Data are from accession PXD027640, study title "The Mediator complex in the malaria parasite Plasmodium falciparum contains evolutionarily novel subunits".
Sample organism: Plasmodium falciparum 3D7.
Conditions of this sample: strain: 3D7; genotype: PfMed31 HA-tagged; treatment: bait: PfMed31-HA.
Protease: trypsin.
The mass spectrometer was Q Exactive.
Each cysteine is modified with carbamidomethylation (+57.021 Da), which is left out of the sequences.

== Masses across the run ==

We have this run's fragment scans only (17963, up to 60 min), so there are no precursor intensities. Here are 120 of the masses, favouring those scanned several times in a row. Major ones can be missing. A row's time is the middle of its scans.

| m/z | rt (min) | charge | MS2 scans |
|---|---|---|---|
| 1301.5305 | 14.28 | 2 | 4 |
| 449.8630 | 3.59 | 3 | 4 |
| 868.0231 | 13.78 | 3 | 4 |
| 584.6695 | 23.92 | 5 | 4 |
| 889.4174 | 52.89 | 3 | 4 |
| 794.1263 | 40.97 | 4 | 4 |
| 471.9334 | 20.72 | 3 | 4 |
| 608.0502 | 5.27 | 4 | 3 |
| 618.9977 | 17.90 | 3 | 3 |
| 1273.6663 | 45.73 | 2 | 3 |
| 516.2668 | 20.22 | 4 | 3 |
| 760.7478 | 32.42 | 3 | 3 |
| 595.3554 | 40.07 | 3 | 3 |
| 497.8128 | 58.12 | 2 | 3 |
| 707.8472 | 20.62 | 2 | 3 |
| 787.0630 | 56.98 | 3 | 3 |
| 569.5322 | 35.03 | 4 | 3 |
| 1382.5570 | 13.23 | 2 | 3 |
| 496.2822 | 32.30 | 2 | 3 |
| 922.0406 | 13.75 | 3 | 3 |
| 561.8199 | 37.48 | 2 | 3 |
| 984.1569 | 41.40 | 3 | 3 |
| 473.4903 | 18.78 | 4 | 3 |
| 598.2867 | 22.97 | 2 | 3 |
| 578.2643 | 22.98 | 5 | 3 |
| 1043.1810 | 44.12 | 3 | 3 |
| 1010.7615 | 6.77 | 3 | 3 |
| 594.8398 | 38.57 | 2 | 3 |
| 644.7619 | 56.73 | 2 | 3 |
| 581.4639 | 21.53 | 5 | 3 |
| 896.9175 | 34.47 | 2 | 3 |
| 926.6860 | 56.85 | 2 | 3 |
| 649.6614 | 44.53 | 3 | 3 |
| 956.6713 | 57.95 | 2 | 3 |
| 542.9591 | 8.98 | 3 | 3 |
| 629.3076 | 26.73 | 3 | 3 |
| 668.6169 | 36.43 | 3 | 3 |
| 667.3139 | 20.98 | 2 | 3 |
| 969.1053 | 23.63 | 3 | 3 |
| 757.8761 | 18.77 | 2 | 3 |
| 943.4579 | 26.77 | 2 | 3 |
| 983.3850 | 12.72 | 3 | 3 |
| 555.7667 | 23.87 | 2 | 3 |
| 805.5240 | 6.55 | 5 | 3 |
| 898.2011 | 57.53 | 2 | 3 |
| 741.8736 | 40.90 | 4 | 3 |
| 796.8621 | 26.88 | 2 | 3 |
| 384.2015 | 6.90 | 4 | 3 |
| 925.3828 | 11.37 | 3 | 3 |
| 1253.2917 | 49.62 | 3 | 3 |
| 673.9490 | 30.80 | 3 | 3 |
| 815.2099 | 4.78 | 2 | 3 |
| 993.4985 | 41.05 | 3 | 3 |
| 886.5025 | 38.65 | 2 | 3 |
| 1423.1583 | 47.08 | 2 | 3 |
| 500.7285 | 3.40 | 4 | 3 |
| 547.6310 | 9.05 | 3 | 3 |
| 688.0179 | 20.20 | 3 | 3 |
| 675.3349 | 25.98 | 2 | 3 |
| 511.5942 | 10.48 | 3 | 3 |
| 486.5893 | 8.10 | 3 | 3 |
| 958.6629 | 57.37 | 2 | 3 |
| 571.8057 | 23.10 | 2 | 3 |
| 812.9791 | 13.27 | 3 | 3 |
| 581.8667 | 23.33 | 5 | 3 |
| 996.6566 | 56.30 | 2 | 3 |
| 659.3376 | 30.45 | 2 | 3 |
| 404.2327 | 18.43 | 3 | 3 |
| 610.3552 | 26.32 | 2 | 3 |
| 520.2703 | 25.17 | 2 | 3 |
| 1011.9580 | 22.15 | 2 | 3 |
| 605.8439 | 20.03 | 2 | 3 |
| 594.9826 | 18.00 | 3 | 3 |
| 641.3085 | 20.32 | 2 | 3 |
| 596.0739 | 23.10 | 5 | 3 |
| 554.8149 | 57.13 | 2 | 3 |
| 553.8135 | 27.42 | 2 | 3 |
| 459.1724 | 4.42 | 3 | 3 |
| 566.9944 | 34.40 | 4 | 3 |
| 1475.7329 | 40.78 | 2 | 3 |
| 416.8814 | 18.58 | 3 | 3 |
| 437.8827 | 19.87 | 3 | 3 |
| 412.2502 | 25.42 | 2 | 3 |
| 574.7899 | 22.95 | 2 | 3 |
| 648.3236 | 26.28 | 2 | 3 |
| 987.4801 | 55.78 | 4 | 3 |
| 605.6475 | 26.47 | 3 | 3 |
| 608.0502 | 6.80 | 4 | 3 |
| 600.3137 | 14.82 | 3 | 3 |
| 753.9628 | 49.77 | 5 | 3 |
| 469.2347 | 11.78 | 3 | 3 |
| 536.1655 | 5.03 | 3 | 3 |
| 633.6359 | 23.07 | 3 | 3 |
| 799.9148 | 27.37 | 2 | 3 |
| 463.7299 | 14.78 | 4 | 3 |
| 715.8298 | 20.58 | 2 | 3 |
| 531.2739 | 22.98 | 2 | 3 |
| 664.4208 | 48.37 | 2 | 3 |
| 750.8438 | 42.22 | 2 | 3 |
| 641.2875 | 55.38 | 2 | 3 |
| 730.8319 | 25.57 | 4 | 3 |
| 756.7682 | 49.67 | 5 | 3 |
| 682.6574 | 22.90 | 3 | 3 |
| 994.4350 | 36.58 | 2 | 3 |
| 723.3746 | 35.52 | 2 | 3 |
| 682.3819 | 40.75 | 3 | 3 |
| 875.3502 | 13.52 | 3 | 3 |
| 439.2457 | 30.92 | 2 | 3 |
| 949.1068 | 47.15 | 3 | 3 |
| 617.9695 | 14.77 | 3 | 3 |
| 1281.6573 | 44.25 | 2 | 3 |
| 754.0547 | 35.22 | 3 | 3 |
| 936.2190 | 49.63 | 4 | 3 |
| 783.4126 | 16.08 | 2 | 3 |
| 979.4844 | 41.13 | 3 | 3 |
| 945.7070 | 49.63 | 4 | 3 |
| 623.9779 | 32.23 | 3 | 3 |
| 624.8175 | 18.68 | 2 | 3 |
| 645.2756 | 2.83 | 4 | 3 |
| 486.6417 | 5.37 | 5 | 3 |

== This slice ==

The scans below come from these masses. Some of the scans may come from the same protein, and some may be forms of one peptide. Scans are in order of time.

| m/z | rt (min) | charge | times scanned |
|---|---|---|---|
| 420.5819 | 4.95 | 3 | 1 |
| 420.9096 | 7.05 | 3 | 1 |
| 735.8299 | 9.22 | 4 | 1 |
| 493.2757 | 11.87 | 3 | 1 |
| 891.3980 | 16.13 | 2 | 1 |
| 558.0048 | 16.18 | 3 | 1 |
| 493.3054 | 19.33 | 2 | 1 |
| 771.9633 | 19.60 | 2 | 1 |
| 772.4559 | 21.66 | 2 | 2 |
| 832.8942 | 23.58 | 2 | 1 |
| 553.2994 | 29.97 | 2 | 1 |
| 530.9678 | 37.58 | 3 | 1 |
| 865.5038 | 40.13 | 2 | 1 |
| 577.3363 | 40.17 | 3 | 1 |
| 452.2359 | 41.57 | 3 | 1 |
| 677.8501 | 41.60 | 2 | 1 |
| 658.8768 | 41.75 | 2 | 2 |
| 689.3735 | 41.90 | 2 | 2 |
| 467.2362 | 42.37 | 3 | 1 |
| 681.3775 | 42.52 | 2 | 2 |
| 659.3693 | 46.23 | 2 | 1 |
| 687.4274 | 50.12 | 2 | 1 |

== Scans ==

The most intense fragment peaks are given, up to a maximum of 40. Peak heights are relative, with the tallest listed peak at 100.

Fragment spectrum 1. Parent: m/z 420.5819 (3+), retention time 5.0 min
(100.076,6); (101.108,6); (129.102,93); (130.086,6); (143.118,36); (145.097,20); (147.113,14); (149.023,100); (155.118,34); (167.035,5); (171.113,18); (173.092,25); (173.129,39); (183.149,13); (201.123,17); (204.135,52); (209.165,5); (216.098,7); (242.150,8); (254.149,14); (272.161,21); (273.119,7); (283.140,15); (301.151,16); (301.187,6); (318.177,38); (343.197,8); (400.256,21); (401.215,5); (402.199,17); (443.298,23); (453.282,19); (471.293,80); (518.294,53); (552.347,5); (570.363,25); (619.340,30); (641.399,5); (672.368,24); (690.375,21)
Shortlist:
#1 KTAVAVATVTNGK (confidence 0.99)
Fragment assignments: {"a1": 101.11, "y1-H2O": 129.10, "y1-NH3": 130.09, "internal AV-CO": 143.12, "internal TA-CO": 145.10, "y1": 147.11, "internal AV": 171.11, "internal TA": 173.09, "internal TV-CO": 173.13, "internal TV": 201.12, "y2": 204.14, "internal TN": 216.10, "internal AVA": 242.15, "internal TAV-H2O": 254.15, "internal TAV": 272.16, "internal TNG": 273.12, "y3-NH3": 301.15, "b3": 301.19, "y3": 318.18, "internal TAVA": 343.20, "b4": 400.26, "y4-H2O": 401.22, "y4-NH3": 402.20, "a5": 443.30, "b5-H2O": 453.28, "b5": 471.29, "y5": 518.29, "b6-H2O": 552.35, "b6": 570.36, "y6": 619.34, "b7": 641.40, "y7-H2O": 672.37, "y7": 690.38}

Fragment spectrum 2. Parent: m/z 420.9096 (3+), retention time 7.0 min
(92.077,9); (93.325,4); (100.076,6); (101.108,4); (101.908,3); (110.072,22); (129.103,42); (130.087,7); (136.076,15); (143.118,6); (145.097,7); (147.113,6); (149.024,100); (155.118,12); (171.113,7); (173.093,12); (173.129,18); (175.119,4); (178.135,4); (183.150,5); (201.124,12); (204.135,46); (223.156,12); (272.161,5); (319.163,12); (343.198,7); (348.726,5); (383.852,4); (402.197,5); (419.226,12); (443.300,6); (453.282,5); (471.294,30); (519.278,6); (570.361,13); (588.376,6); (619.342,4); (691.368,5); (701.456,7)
Compared with scan 1, the neutral mass is about 0.98 Da heavier. Recurring here: scan 1's b5, b6, y1 and y2. Shifted by that mass: that scan's y3 to 319.16, y5 to 519.28, y7 to 691.37.
Shortlist:
#1 KTAVAVATVTN[+0.9840]GK (confidence 0.95)
Fragment assignments: {"a1": 101.11, "y1-H2O": 129.10, "y1-NH3": 130.09, "y1": 147.11, "y2": 204.14, "internal TAV": 272.16, "y3": 319.16, "internal TAVA": 343.20, "y4-H2O": 402.20, "a5": 443.30, "b5-H2O": 453.28, "b5": 471.29, "y5": 519.28, "b6": 570.36, "y7": 691.37}

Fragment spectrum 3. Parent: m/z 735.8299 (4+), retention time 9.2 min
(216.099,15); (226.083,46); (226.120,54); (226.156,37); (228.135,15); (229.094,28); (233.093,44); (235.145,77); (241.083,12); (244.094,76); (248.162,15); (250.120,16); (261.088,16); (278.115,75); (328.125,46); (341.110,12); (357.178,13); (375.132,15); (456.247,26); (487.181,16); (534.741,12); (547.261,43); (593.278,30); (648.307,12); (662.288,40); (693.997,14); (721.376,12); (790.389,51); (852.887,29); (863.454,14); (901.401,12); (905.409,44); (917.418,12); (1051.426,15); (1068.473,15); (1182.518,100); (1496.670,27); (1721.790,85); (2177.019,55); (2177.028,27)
Shortlist:
#1 YNNEQDPKTEPQSNINYDKDNNSGR (confidence 0.99)
Fragment assignments: {"internal QS": 216.10, "internal NE-H2O": 226.08, "internal PQ": 226.12, "internal PK": 226.16, "internal NI": 228.14, "internal NN": 229.09, "internal NE": 244.09, "a2": 250.12, "b2-NH3": 261.09, "b2": 278.12, "b3-NH3": 375.13, "internal PKTE": 456.25, "internal NEQD": 487.18, "y9^2+": 534.74, "y5": 547.26, "y11^2+": 648.31, "y6": 662.29, "y18^3+": 694.00, "y7": 790.39, "y15-NH3^2+": 852.89, "y8": 905.41, "y9": 1068.47, "y10": 1182.52, "y13": 1496.67, "y15": 1721.79, "y19": 2177.02}

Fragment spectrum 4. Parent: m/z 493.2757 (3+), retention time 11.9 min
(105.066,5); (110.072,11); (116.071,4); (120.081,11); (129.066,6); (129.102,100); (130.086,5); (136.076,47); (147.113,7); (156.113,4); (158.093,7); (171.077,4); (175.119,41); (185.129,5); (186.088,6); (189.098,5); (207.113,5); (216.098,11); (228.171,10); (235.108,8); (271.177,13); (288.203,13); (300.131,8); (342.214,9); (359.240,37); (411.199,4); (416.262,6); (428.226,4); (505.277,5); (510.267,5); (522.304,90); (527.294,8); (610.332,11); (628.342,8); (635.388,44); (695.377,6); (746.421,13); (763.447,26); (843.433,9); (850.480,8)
Shortlist:
#1 VKGGGQTSQIYAIR (confidence 0.95)
Fragment assignments: {"Imm-Y": 136.08, "y1-NH3": 158.09, "y1": 175.12, "internal AI": 185.13, "internal GQ": 186.09, "internal YA-CO": 207.11, "internal SQ": 216.10, "b2": 228.17, "internal YA": 235.11, "y2-NH3": 271.18, "y2": 288.20, "internal GGGQ": 300.13, "b4": 342.21, "y3": 359.24, "y4-NH3": 505.28, "b6-NH3": 510.27, "y4": 522.30, "b6": 527.29, "b7-H2O": 610.33, "b7": 628.34, "y5": 635.39, "y6-NH3": 746.42, "y6": 763.45, "b9": 843.43, "y7": 850.48}

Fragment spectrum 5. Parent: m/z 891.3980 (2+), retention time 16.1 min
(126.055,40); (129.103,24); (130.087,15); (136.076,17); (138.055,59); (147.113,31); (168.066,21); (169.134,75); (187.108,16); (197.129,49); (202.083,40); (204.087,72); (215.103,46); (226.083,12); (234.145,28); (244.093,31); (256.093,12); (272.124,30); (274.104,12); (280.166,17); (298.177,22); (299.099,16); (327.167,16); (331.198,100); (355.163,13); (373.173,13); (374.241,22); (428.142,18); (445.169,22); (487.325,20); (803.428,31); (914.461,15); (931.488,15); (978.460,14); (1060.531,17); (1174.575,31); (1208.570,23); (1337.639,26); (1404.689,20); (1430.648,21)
Shortlist:
#1 SNNEYNEQSNDLNIK (confidence 0.99)
Fragment assignments: {"y1-H2O": 129.10, "y1-NH3": 130.09, "Imm-Y": 136.08, "y1": 147.11, "b2": 202.08, "b3-NH3": 299.10, "y3": 374.24, "b4-NH3": 428.14, "b4": 445.17, "y4": 487.33, "y7": 803.43, "y8-NH3": 914.46, "y8": 931.49, "y9": 1060.53, "y10": 1174.58, "y11": 1337.64}

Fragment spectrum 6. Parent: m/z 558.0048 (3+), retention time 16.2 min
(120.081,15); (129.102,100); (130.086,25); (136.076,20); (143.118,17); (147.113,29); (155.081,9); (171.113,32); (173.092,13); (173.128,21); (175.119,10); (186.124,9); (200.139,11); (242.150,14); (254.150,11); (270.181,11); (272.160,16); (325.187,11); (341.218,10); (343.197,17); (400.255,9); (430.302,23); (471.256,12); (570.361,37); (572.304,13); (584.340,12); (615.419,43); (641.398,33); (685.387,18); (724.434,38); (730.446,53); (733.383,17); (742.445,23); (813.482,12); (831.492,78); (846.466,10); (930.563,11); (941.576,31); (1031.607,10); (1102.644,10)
Relative to scan 2, this peptide measures about 411.29 Da heavier. Shared peaks include that scan's b6 and y1. Moved by the same mass: that scan's y2 to 615.42 (y6 here), y3 to 730.45 (y7 here), y5 to 930.56 (y9 here), y7 to 1102.64 (y11 here).
Shortlist:
#1 KTAVAVATVTN[+0.9840]GKGLIK (confidence 0.99)
Fragment assignments: {"y1-H2O": 129.10, "y1-NH3": 130.09, "internal AV-CO": 143.12, "y1": 147.11, "internal TA-H2O": 155.08, "internal AV": 171.11, "internal TA": 173.09, "internal GK": 186.12, "internal AVA": 242.15, "internal TAV-H2O": 254.15, "internal VAV": 270.18, "internal TAV": 272.16, "internal AVAV": 341.22, "internal TAVA": 343.20, "b4": 400.26, "y4": 430.30, "b6": 570.36, "y6": 615.42, "b7": 641.40, "b8-H2O": 724.43, "y7": 730.45, "b8": 742.45, "y8-H2O": 813.48, "y8": 831.49, "y9": 930.56, "y10": 1031.61, "y11": 1102.64}

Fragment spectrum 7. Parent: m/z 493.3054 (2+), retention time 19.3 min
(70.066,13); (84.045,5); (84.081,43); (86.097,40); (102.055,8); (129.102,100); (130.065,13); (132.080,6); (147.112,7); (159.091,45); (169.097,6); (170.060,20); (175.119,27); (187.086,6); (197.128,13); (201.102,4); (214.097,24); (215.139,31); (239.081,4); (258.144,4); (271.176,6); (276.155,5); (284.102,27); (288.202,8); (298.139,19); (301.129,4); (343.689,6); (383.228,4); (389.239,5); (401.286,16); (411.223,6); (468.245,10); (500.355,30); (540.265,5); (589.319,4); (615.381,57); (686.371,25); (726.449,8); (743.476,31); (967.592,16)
Shortlist:
#1 ELKDVLLR (confidence 0.99)
Fragment assignments: {"Imm-E-H2O": 84.05, "Imm-K-NH3": 84.08, "Imm-L/I": 86.10, "a1": 102.06, "y1": 175.12, "a2": 215.14, "y2-NH3": 271.18, "y2": 288.20, "y3": 401.29, "b4-H2O": 468.25, "y4": 500.36, "y5": 615.38, "y6-NH3": 726.45, "y6": 743.48}

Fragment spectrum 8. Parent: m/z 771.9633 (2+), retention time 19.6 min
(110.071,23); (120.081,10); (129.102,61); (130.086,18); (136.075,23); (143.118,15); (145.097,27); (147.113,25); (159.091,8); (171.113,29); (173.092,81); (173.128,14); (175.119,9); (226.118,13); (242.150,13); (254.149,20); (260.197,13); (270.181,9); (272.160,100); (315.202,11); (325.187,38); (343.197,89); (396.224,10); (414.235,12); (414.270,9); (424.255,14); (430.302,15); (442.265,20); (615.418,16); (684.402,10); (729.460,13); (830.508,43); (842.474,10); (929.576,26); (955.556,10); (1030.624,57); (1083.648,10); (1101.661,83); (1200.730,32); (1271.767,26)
Against scan 6, this peptide measures about 129.08 Da lighter. Recurring here: that scan's y1, y4 and y6.
Shortlist:
#1 TAVAVATVTNGKGLIK (confidence 0.99)
Fragment assignments: {"y1-H2O": 129.10, "y1-NH3": 130.09, "internal AV-CO": 143.12, "a2": 145.10, "y1": 147.11, "internal AV": 171.11, "b2": 173.09, "internal AVA": 242.15, "b3-H2O": 254.15, "y2": 260.20, "internal VAV": 270.18, "b3": 272.16, "a4": 315.20, "b4-H2O": 325.19, "b4": 343.20, "a5": 414.27, "b5-H2O": 424.26, "y4": 430.30, "b5": 442.27, "y6": 615.42, "y7": 729.46, "y8": 830.51, "y9": 929.58, "y10": 1030.62, "y11-H2O": 1083.65, "y11": 1101.66, "y12": 1200.73, "y13": 1271.77}

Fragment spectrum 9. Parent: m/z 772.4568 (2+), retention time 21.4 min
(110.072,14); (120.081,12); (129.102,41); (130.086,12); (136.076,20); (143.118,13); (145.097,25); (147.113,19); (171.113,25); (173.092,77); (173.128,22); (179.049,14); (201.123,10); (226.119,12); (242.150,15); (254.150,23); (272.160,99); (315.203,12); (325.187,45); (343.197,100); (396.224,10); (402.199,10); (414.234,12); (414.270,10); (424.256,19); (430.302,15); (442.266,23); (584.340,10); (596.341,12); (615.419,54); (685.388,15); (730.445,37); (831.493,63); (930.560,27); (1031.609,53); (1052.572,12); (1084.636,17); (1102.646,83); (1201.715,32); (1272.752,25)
Against scan 8, the neutral mass is about 0.99 Da heavier. Shared peaks include that scan's b2, b3, b4, b5, y1, y4 and y6. Moved by the same mass: that scan's y7 to 730.45, y8 to 831.49, y9 to 930.56, y10 to 1031.61, y11 to 1102.65.
Shortlist:
#1 TAVAVATVTN[+0.9840]GKGLIK (confidence 0.99)
Fragment assignments: {"y1-H2O": 129.10, "y1-NH3": 130.09, "internal AV-CO": 143.12, "a2": 145.10, "y1": 147.11, "internal AV": 171.11, "b2": 173.09, "internal TV-CO": 173.13, "internal TV": 201.12, "internal AVA": 242.15, "b3-H2O": 254.15, "b3": 272.16, "a4": 315.20, "b4-H2O": 325.19, "b4": 343.20, "internal TN[+0.9840]GK": 402.20, "a5": 414.27, "b5-H2O": 424.26, "y4": 430.30, "b5": 442.27, "b7-H2O": 596.34, "y6": 615.42, "y7": 730.45, "y8": 831.49, "y9": 930.56, "y10": 1031.61, "y11-H2O": 1084.64, "y11": 1102.65, "y12": 1201.72, "y13": 1272.75}

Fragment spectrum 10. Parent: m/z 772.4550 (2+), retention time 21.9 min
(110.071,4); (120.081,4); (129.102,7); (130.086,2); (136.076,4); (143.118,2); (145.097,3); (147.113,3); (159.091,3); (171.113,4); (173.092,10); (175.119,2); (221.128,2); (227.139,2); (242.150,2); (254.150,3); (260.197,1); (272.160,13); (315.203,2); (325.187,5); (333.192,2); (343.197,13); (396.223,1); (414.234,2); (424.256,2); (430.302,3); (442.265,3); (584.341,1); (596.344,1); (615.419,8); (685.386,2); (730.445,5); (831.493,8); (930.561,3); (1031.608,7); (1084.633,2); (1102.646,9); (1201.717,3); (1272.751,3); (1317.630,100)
The same precursor as scan 9. Shared peaks include scan 9's y6, y7, y8, y9, y10, y11, y12 and y13.
Shortlist:
#1 TAVAVATVTN[+0.9840]GKGLIK (confidence 0.99)
Fragment assignments: {"y1-H2O": 129.10, "y1-NH3": 130.09, "internal AV-CO": 143.12, "a2": 145.10, "y1": 147.11, "internal AV": 171.11, "b2": 173.09, "internal AVA": 242.15, "b3-H2O": 254.15, "y2": 260.20, "b3": 272.16, "a4": 315.20, "b4-H2O": 325.19, "b4": 343.20, "b5-H2O": 424.26, "y4": 430.30, "b5": 442.27, "b7-H2O": 596.34, "y6": 615.42, "y7": 730.45, "y8": 831.49, "y9": 930.56, "y10": 1031.61, "y11-H2O": 1084.63, "y11": 1102.65, "y12": 1201.72, "y13": 1272.75}

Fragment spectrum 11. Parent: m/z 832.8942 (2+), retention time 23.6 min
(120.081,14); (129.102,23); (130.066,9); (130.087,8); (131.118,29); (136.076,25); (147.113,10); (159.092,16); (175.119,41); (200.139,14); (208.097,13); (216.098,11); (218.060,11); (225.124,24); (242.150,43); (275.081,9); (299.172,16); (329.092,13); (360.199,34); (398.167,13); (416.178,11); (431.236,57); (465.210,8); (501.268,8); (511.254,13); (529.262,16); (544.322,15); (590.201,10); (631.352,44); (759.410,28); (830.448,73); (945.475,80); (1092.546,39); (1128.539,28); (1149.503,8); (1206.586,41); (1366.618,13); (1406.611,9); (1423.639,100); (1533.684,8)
Shortlist:
#1 LQGCNFDAQSIAGQR (confidence 0.99)
Fragment assignments: {"Imm-F": 120.08, "y1": 175.12, "internal QS": 216.10, "internal GC": 218.06, "b2-NH3": 225.12, "b2": 242.15, "internal CN": 275.08, "b3": 299.17, "y3": 360.20, "y4": 431.24, "y5": 544.32, "y6": 631.35, "y7": 759.41, "y8": 830.45, "y9": 945.48, "y10": 1092.55, "y11": 1206.59, "y12": 1366.62, "y13-NH3": 1406.61, "y13": 1423.64, "y14-H2O": 1533.68}

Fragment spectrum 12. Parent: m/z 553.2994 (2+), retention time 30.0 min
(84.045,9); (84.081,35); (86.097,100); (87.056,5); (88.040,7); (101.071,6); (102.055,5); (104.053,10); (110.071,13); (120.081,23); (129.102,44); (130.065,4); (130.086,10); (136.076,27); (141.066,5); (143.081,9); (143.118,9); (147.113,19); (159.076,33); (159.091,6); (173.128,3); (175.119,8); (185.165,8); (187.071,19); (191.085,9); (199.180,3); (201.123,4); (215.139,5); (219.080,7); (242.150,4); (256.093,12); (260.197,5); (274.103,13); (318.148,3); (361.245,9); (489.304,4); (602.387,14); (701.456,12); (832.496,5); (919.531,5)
Shortlist:
#1 DASMVIQTLK (confidence 0.99)
Fragment assignments: {"Imm-Q-NH3": 84.05, "Imm-K-NH3": 84.08, "Imm-L/I": 86.10, "a1": 88.04, "Imm-Q": 101.07, "Imm-M": 104.05, "y1-H2O": 129.10, "y1-NH3": 130.09, "y1": 147.11, "a2": 159.08, "b2": 187.07, "internal SM-CO": 191.09, "internal TL": 215.14, "internal SM": 219.08, "internal IQ": 242.15, "b3-H2O": 256.09, "y2": 260.20, "b3": 274.10, "internal SMV": 318.15, "y3": 361.25, "y4": 489.30, "y5": 602.39, "y6": 701.46, "y7": 832.50, "y8": 919.53}

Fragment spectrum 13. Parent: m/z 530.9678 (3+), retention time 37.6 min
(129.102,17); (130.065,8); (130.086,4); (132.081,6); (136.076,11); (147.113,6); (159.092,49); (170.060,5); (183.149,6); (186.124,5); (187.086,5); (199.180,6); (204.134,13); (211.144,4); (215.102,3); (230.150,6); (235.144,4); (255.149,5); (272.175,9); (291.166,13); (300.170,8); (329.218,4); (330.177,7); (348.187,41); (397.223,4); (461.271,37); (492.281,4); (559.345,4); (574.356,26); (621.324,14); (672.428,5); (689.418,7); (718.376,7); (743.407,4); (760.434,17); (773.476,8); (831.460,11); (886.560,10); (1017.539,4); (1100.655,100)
Shortlist:
#1 TKVYEPLWLIGSGK (confidence 0.99)
Fragment assignments: {"y1-H2O": 129.10, "y1-NH3": 130.09, "Imm-Y": 136.08, "y1": 147.11, "Imm-W": 159.09, "internal PL-CO": 183.15, "y2-H2O": 186.12, "y2": 204.13, "internal PL": 211.14, "b2": 230.15, "internal LW-CO": 272.18, "y3": 291.17, "internal LW": 300.17, "b3": 329.22, "y4-H2O": 330.18, "y4": 348.19, "internal PLW": 397.22, "y5": 461.27, "b4": 492.28, "y6": 574.36, "b5": 621.32, "b6": 718.38, "y7-NH3": 743.41, "y7": 760.43, "b7": 831.46, "b8": 1017.54}

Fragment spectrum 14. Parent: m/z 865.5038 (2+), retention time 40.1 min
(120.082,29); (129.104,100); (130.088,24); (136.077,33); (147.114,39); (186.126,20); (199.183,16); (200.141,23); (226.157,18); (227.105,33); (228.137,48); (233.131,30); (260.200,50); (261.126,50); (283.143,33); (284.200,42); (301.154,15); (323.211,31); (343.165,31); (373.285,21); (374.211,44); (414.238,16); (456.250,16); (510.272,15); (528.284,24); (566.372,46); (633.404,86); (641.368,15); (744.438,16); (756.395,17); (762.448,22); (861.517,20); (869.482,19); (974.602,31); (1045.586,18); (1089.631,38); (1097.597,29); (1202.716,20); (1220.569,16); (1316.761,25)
Shortlist:
#1 LN[+0.9840]GKNLDLVEPYILK (confidence 0.90)
Fragment assignments: {"y1-H2O": 129.10, "y1-NH3": 130.09, "Imm-Y": 136.08, "y1": 147.11, "internal GK": 186.13, "internal NL-CO": 200.14, "internal EP": 227.11, "internal NL": 228.14, "internal PY-CO": 233.13, "y2": 260.20, "internal PY": 261.13, "internal N[+0.9840]GK": 301.15, "internal NLD": 343.17, "y3": 373.29, "internal PYI": 374.21, "b4": 414.24, "internal NLDL": 456.25, "b5-H2O": 510.27, "b5": 528.28, "y5": 633.40, "b6": 641.37, "y6-H2O": 744.44, "b7": 756.40, "y6": 762.45, "y7": 861.52, "b8": 869.48, "y8": 974.60, "y9": 1089.63, "b10": 1097.60, "y10": 1202.72, "y11": 1316.76}

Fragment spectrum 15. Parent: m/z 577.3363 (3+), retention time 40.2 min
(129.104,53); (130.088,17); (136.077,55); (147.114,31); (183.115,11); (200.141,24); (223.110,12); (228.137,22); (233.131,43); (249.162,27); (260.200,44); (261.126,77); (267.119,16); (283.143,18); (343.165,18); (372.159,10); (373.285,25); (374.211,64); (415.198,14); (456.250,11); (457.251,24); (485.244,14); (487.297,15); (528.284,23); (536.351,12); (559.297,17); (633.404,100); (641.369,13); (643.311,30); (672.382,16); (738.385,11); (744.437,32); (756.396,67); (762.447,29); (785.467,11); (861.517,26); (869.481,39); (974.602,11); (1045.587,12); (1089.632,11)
The same neutral mass as scan 14, in a different charge state and at about the same time. A modification may sit on another residue here, which would move the fragments between the two sites. Shared peaks include scan 14's y1, y2, y3, y5, y6, y7, y8 and y9.
Shortlist:
#1 LNGKN[+0.9840]LDLVEPYILK (confidence 0.65)
#2 LN[+0.9840]GKNLDLVEPYILK (confidence 0.25)
Fragment assignments, taking the likeliest candidate: {"y1-H2O": 129.10, "y1-NH3": 130.09, "Imm-Y": 136.08, "y1": 147.11, "a2": 200.14, "b2": 228.14, "internal PY-CO": 233.13, "y2": 260.20, "internal PY": 261.13, "y3": 373.29, "internal PYI": 374.21, "internal NGKN[+0.9840]": 415.20, "internal PYIL": 487.30, "b5": 528.28, "y4": 536.35, "y5": 633.40, "b6": 641.37, "b7-H2O": 738.39, "y6-H2O": 744.44, "b7": 756.40, "y6": 762.45, "y7": 861.52, "b8": 869.48, "y8": 974.60, "y9": 1089.63}

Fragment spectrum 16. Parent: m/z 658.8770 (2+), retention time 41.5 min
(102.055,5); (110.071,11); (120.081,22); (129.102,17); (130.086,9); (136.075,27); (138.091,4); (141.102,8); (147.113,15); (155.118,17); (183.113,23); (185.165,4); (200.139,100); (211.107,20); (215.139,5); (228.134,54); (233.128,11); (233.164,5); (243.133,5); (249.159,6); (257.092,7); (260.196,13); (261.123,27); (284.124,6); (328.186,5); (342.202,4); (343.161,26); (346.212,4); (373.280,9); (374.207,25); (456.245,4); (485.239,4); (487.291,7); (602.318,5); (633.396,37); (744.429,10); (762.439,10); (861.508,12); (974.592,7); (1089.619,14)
Relative to scan 14, this peptide measures about 413.25 Da lighter. The peaks in common include that scan's y1, y2, y3, y5, y6, y7, y8 and y9.
Shortlist:
#1 NLDLVEPYILK (confidence 0.99)
Fragment assignments: {"Imm-E": 102.06, "y1-H2O": 129.10, "y1-NH3": 130.09, "Imm-Y": 136.08, "y1": 147.11, "a2": 200.14, "b2-NH3": 211.11, "b2": 228.13, "internal PY-CO": 233.13, "y2": 260.20, "internal PY": 261.12, "internal DLV": 328.19, "internal LDL": 342.20, "b3": 343.16, "y3": 373.28, "internal PYI": 374.21, "b4": 456.25, "internal PYIL": 487.29, "y5": 633.40, "y6-H2O": 744.43, "y6": 762.44, "y7": 861.51, "y8": 974.59, "y9": 1089.62}

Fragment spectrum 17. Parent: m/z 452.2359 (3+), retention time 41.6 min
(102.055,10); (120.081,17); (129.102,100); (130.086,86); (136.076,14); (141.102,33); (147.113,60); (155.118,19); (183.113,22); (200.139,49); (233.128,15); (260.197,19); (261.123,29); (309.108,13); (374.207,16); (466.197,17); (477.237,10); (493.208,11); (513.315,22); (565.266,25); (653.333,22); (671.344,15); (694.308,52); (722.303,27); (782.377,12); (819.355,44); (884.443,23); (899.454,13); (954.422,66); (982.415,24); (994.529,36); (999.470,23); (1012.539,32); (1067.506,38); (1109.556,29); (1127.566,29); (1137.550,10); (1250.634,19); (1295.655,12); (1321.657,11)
Compared with scan 16, the neutral mass is about 37.95 Da heavier. Shared peaks include that scan's y1 and y2. Shifted by that mass: scan 16's y7 to 899.45, y8 to 1012.54, y9 to 1127.57.
Shortlist:
#1 NLDLVEPYILK + a calcium ion in place of two protons (+37.947 Da) (site open) (confidence 0.90)
Fragment assignments: {"y1-H2O": 129.10, "y1-NH3": 130.09, "Imm-Y": 136.08, "y1": 147.11, "a2": 200.14, "internal PY-CO": 233.13, "y2": 260.20, "internal PY": 261.12, "internal PYI": 374.21, "a6": 694.31, "b6": 722.30, "y6-H2O": 782.38, "b7": 819.36, "y7": 899.45, "a8": 954.42, "b8": 982.42, "y8-H2O": 994.53, "y8": 1012.54, "y9-H2O": 1109.56, "y9": 1127.57}

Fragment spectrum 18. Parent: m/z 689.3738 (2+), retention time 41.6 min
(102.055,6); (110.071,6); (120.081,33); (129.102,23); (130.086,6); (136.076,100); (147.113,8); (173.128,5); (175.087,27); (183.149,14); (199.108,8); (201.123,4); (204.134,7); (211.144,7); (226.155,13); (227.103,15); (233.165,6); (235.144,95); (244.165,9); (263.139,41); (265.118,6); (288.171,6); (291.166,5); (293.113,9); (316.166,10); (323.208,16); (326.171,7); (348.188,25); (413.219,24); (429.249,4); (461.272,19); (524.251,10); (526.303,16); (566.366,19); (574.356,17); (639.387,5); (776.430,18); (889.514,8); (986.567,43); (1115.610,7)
Against scan 13, this peptide measures about 213.15 Da lighter. Shared peaks include that scan's y1, y2, y3, y4, y5 and y6.
Shortlist:
#1 VYEPLW[+15.9949]LIGSGK (confidence 0.90)
Fragment assignments: {"Imm-E": 102.06, "y1-H2O": 129.10, "y1-NH3": 130.09, "Imm-Y": 136.08, "y1": 147.11, "internal PL-CO": 183.15, "internal EP-CO": 199.11, "y2": 204.13, "internal PL": 211.14, "internal EP": 227.10, "a2": 235.14, "b2": 263.14, "internal YE-CO": 265.12, "internal LW[+15.9949]-CO": 288.17, "y3": 291.17, "internal YE": 293.11, "internal LW[+15.9949]": 316.17, "y4": 348.19, "internal PLW[+15.9949]": 413.22, "internal LW[+15.9949]L": 429.25, "y5": 461.27, "internal PLW[+15.9949]L": 526.30, "y6": 574.36, "internal PLW[+15.9949]LI": 639.39, "y7": 776.43, "y8": 889.51, "y9": 986.57, "y10": 1115.61}

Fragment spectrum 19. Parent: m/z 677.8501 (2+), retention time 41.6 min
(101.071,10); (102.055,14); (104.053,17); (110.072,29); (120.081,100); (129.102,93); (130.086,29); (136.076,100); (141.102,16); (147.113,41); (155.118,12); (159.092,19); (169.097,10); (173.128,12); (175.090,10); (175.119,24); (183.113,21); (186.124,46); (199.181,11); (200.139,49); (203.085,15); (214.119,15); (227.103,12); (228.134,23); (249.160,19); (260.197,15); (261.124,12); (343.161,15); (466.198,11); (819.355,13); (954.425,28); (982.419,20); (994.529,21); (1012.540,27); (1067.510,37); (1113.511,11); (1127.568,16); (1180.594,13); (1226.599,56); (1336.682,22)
The same neutral mass as scan 17, at another charge and at about the same time. Shared peaks include scan 17's b7, b8, y1, y2, y8 and y9.
Shortlist:
#1 NLDLVEPYILK, carrying a calcium ion in place of two protons (+37.947 Da) at an undetermined site (confidence 0.90)
Fragment assignments: {"y1-H2O": 129.10, "y1-NH3": 130.09, "Imm-Y": 136.08, "y1": 147.11, "a2": 200.14, "b2": 228.13, "y2": 260.20, "b3": 343.16, "b7": 819.36, "a8": 954.43, "b8": 982.42, "y8-H2O": 994.53, "y8": 1012.54, "y9": 1127.57}

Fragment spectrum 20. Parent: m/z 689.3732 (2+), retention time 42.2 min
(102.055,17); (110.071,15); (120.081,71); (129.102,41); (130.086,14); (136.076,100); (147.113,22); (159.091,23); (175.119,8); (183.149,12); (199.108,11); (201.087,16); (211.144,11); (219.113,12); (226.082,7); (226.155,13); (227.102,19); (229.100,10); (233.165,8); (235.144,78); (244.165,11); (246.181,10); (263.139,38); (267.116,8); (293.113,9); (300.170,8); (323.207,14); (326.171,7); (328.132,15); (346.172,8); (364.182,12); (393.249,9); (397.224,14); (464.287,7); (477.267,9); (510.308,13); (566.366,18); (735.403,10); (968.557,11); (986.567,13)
Shortlist: no reliable match

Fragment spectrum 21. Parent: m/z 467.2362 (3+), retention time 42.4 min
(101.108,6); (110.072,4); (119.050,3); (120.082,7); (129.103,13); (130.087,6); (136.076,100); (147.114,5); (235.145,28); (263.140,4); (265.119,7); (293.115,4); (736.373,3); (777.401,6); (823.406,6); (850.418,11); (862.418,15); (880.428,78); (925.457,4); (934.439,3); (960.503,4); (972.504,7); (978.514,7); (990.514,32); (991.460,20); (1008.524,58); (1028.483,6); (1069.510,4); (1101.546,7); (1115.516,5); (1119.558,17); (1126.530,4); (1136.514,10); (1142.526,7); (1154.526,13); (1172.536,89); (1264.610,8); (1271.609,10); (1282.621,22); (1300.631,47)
Shortlist: not identified

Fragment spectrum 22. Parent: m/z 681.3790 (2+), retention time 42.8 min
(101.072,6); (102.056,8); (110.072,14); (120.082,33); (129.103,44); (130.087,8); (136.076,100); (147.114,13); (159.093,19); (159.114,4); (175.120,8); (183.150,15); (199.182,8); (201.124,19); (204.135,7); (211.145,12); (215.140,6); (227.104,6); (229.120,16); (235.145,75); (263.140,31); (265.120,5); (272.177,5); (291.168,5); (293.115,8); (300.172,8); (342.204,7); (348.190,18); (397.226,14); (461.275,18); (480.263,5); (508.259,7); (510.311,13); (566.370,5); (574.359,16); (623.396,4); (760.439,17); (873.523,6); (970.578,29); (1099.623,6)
Relative to scan 18, the neutral mass is about 15.99 Da lighter. Shared peaks include scan 18's b2, y1, y2, y3, y4, y5 and y6. Shifted by that mass: that scan's y7 to 760.44, y8 to 873.52, y9 to 970.58, y10 to 1099.62.
Shortlist:
#1 VYEPLWLIGSGK (confidence 0.99)
Fragment assignments: {"Imm-E": 102.06, "y1-H2O": 129.10, "y1-NH3": 130.09, "Imm-Y": 136.08, "y1": 147.11, "Imm-W": 159.09, "internal PL-CO": 183.15, "y2": 204.14, "internal PL": 211.15, "internal EP": 227.10, "a2": 235.15, "b2": 263.14, "internal YE-CO": 265.12, "internal LW-CO": 272.18, "y3": 291.17, "internal YE": 293.12, "internal LW": 300.17, "y4": 348.19, "internal PLW": 397.23, "y5": 461.28, "internal PLWL": 510.31, "y6": 574.36, "internal PLWLI": 623.40, "y7": 760.44, "y8": 873.52, "y9": 970.58, "y10": 1099.62}

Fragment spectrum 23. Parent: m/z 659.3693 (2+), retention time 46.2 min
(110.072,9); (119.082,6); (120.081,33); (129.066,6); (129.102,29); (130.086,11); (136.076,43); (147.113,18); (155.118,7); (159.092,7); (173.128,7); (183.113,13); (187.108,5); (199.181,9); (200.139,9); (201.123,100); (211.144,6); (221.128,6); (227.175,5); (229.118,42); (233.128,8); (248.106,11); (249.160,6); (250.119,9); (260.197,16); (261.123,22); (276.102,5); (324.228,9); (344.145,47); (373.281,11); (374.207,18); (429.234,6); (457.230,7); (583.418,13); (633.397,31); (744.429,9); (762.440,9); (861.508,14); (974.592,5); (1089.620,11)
Against scan 16, the neutral mass is about 0.98 Da heavier. The peaks in common include that scan's y1, y2, y3, y5, y6, y7, y8 and y9. Shifted by that mass: scan 16's b2 to 229.12, b3 to 344.15, b4 to 457.23.
Shortlist:
#1 N[+0.9840]LDLVEPYILK (confidence 0.98)
Fragment assignments: {"y1-H2O": 129.10, "y1-NH3": 130.09, "Imm-Y": 136.08, "y1": 147.11, "internal IL-CO": 199.18, "a2": 201.12, "internal IL": 227.18, "b2": 229.12, "internal PY-CO": 233.13, "y2": 260.20, "internal PY": 261.12, "b3": 344.15, "y3": 373.28, "internal PYI": 374.21, "a4": 429.23, "b4": 457.23, "y5": 633.40, "y6-H2O": 744.43, "y6": 762.44, "y7": 861.51, "y8": 974.59, "y9": 1089.62}

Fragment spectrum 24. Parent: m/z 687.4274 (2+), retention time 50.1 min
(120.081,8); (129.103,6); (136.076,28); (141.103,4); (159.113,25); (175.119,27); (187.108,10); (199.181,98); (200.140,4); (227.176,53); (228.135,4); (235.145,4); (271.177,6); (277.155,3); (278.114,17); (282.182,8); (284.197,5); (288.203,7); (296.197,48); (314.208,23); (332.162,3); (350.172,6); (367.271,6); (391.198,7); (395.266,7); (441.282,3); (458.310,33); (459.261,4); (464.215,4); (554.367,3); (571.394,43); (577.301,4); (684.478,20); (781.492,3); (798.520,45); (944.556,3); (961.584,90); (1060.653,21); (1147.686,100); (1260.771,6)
Shortlist:
#1 LLSVYNILGLIR (confidence 0.99)
Fragment assignments: {"Imm-Y": 136.08, "internal SV-CO": 159.11, "y1": 175.12, "internal SV": 187.11, "a2": 199.18, "internal NI-CO": 200.14, "b2": 227.18, "internal NI": 228.14, "y2-NH3": 271.18, "internal YN": 278.11, "internal ILG": 284.20, "y2": 288.20, "b3-H2O": 296.20, "b3": 314.21, "internal SVY-H2O": 332.16, "internal SVY": 350.17, "internal YNI": 391.20, "b4-H2O": 395.27, "y4-NH3": 441.28, "y4": 458.31, "internal SVYN": 464.22, "y5-NH3": 554.37, "y5": 571.39, "y6": 684.48, "y7-NH3": 781.49, "y7": 798.52, "y8-NH3": 944.56, "y8": 961.58, "y9": 1060.65, "y10": 1147.69, "y11": 1260.77}

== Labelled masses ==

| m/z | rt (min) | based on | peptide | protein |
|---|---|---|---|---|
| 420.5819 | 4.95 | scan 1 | KTAVAVATVTNGK | 40S ribosomal protein S16, putative (Q8IAX5) |
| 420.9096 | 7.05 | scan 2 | KTAVAVATVTN[+0.9840]GK | 40S ribosomal protein S16, putative (Q8IAX5) |
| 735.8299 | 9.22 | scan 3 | YNNEQDPKTEPQSNINYDKDNNSGR | Pre-mRNA-splicing regulator, putative (Q8I5B2) |
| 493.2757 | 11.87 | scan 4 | VKGGGQTSQIYAIR | 40S ribosomal protein S16, putative (Q8IAX5) |
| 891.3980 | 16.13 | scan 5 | SNNEYNEQSNDLNIK | Asparagine-rich protein (Q8IKD1) |
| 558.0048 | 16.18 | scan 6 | KTAVAVATVTN[+0.9840]GKGLIK | 40S ribosomal protein S16, putative (Q8IAX5) |
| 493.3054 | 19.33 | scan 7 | ELKDVLLR | 40S ribosomal protein S16, putative (Q8IAX5) |
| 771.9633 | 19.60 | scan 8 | TAVAVATVTNGKGLIK | 40S ribosomal protein S16, putative (Q8IAX5) |
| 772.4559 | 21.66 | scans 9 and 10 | TAVAVATVTN[+0.9840]GKGLIK | 40S ribosomal protein S16, putative (Q8IAX5) |
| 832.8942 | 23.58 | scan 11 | LQGCNFDAQSIAGQR | Pre-mRNA-splicing regulator, putative (Q8I5B2) |
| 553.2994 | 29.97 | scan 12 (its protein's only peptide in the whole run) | DASMVIQTLK | Cation transporting P-ATPase (Q8I461) (rests on one peptide) |
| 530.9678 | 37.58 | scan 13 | TKVYEPLWLIGSGK | 40S ribosomal protein S16, putative (Q8IAX5) |
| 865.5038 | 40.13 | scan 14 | LN[+0.9840]GKNLDLVEPYILK | 40S ribosomal protein S16, putative (Q8IAX5) |
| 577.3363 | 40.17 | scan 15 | LNGKN[+0.9840]LDLVEPYILK (uncertain) | 40S ribosomal protein S16, putative (Q8IAX5) |
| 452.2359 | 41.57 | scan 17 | NLDLVEPYILK and a calcium ion in place of two protons (+37.947 Da), position not fixed by the fragments | 40S ribosomal protein S16, putative (Q8IAX5) |
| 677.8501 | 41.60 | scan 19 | NLDLVEPYILK with a calcium ion in place of two protons (+37.947 Da); the site is not settled | 40S ribosomal protein S16, putative (Q8IAX5) |
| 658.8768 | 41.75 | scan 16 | NLDLVEPYILK | 40S ribosomal protein S16, putative (Q8IAX5) |
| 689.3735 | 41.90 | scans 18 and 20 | VYEPLW[+15.9949]LIGSGK | 40S ribosomal protein S16, putative (Q8IAX5) |
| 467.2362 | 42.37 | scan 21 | no label | - |
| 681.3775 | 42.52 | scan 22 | VYEPLWLIGSGK | 40S ribosomal protein S16, putative (Q8IAX5) |
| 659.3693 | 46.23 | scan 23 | N[+0.9840]LDLVEPYILK | 40S ribosomal protein S16, putative (Q8IAX5) |
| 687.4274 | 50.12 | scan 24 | LLSVYNILGLIR | Asparagine-rich protein (Q8IKD1) |

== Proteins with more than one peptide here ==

- Scans 1, 2, 4, 6, 7, 8, 9, 10, 13, 14, 15, 16, 17, 18, 19, 22 and 23: 9 peptides of 40S ribosomal protein S16, putative (PF3D7_0813900, Q8IAX5). These scans cover residues 15-60, 70-83 and 105-112 of its 144 residues.
- Scans 3 and 11: 2 peptides of Pre-mRNA-splicing regulator, putative (PF3D7_1230800, Q8I5B2). These scans cover residues 116-130 and 379-403 of its 584 residues.
- Scans 5 and 24: 2 peptides of Asparagine-rich protein (PF3D7_1470700, Q8IKD1). These scans cover residues 295-309 and 441-452 of its 580 residues.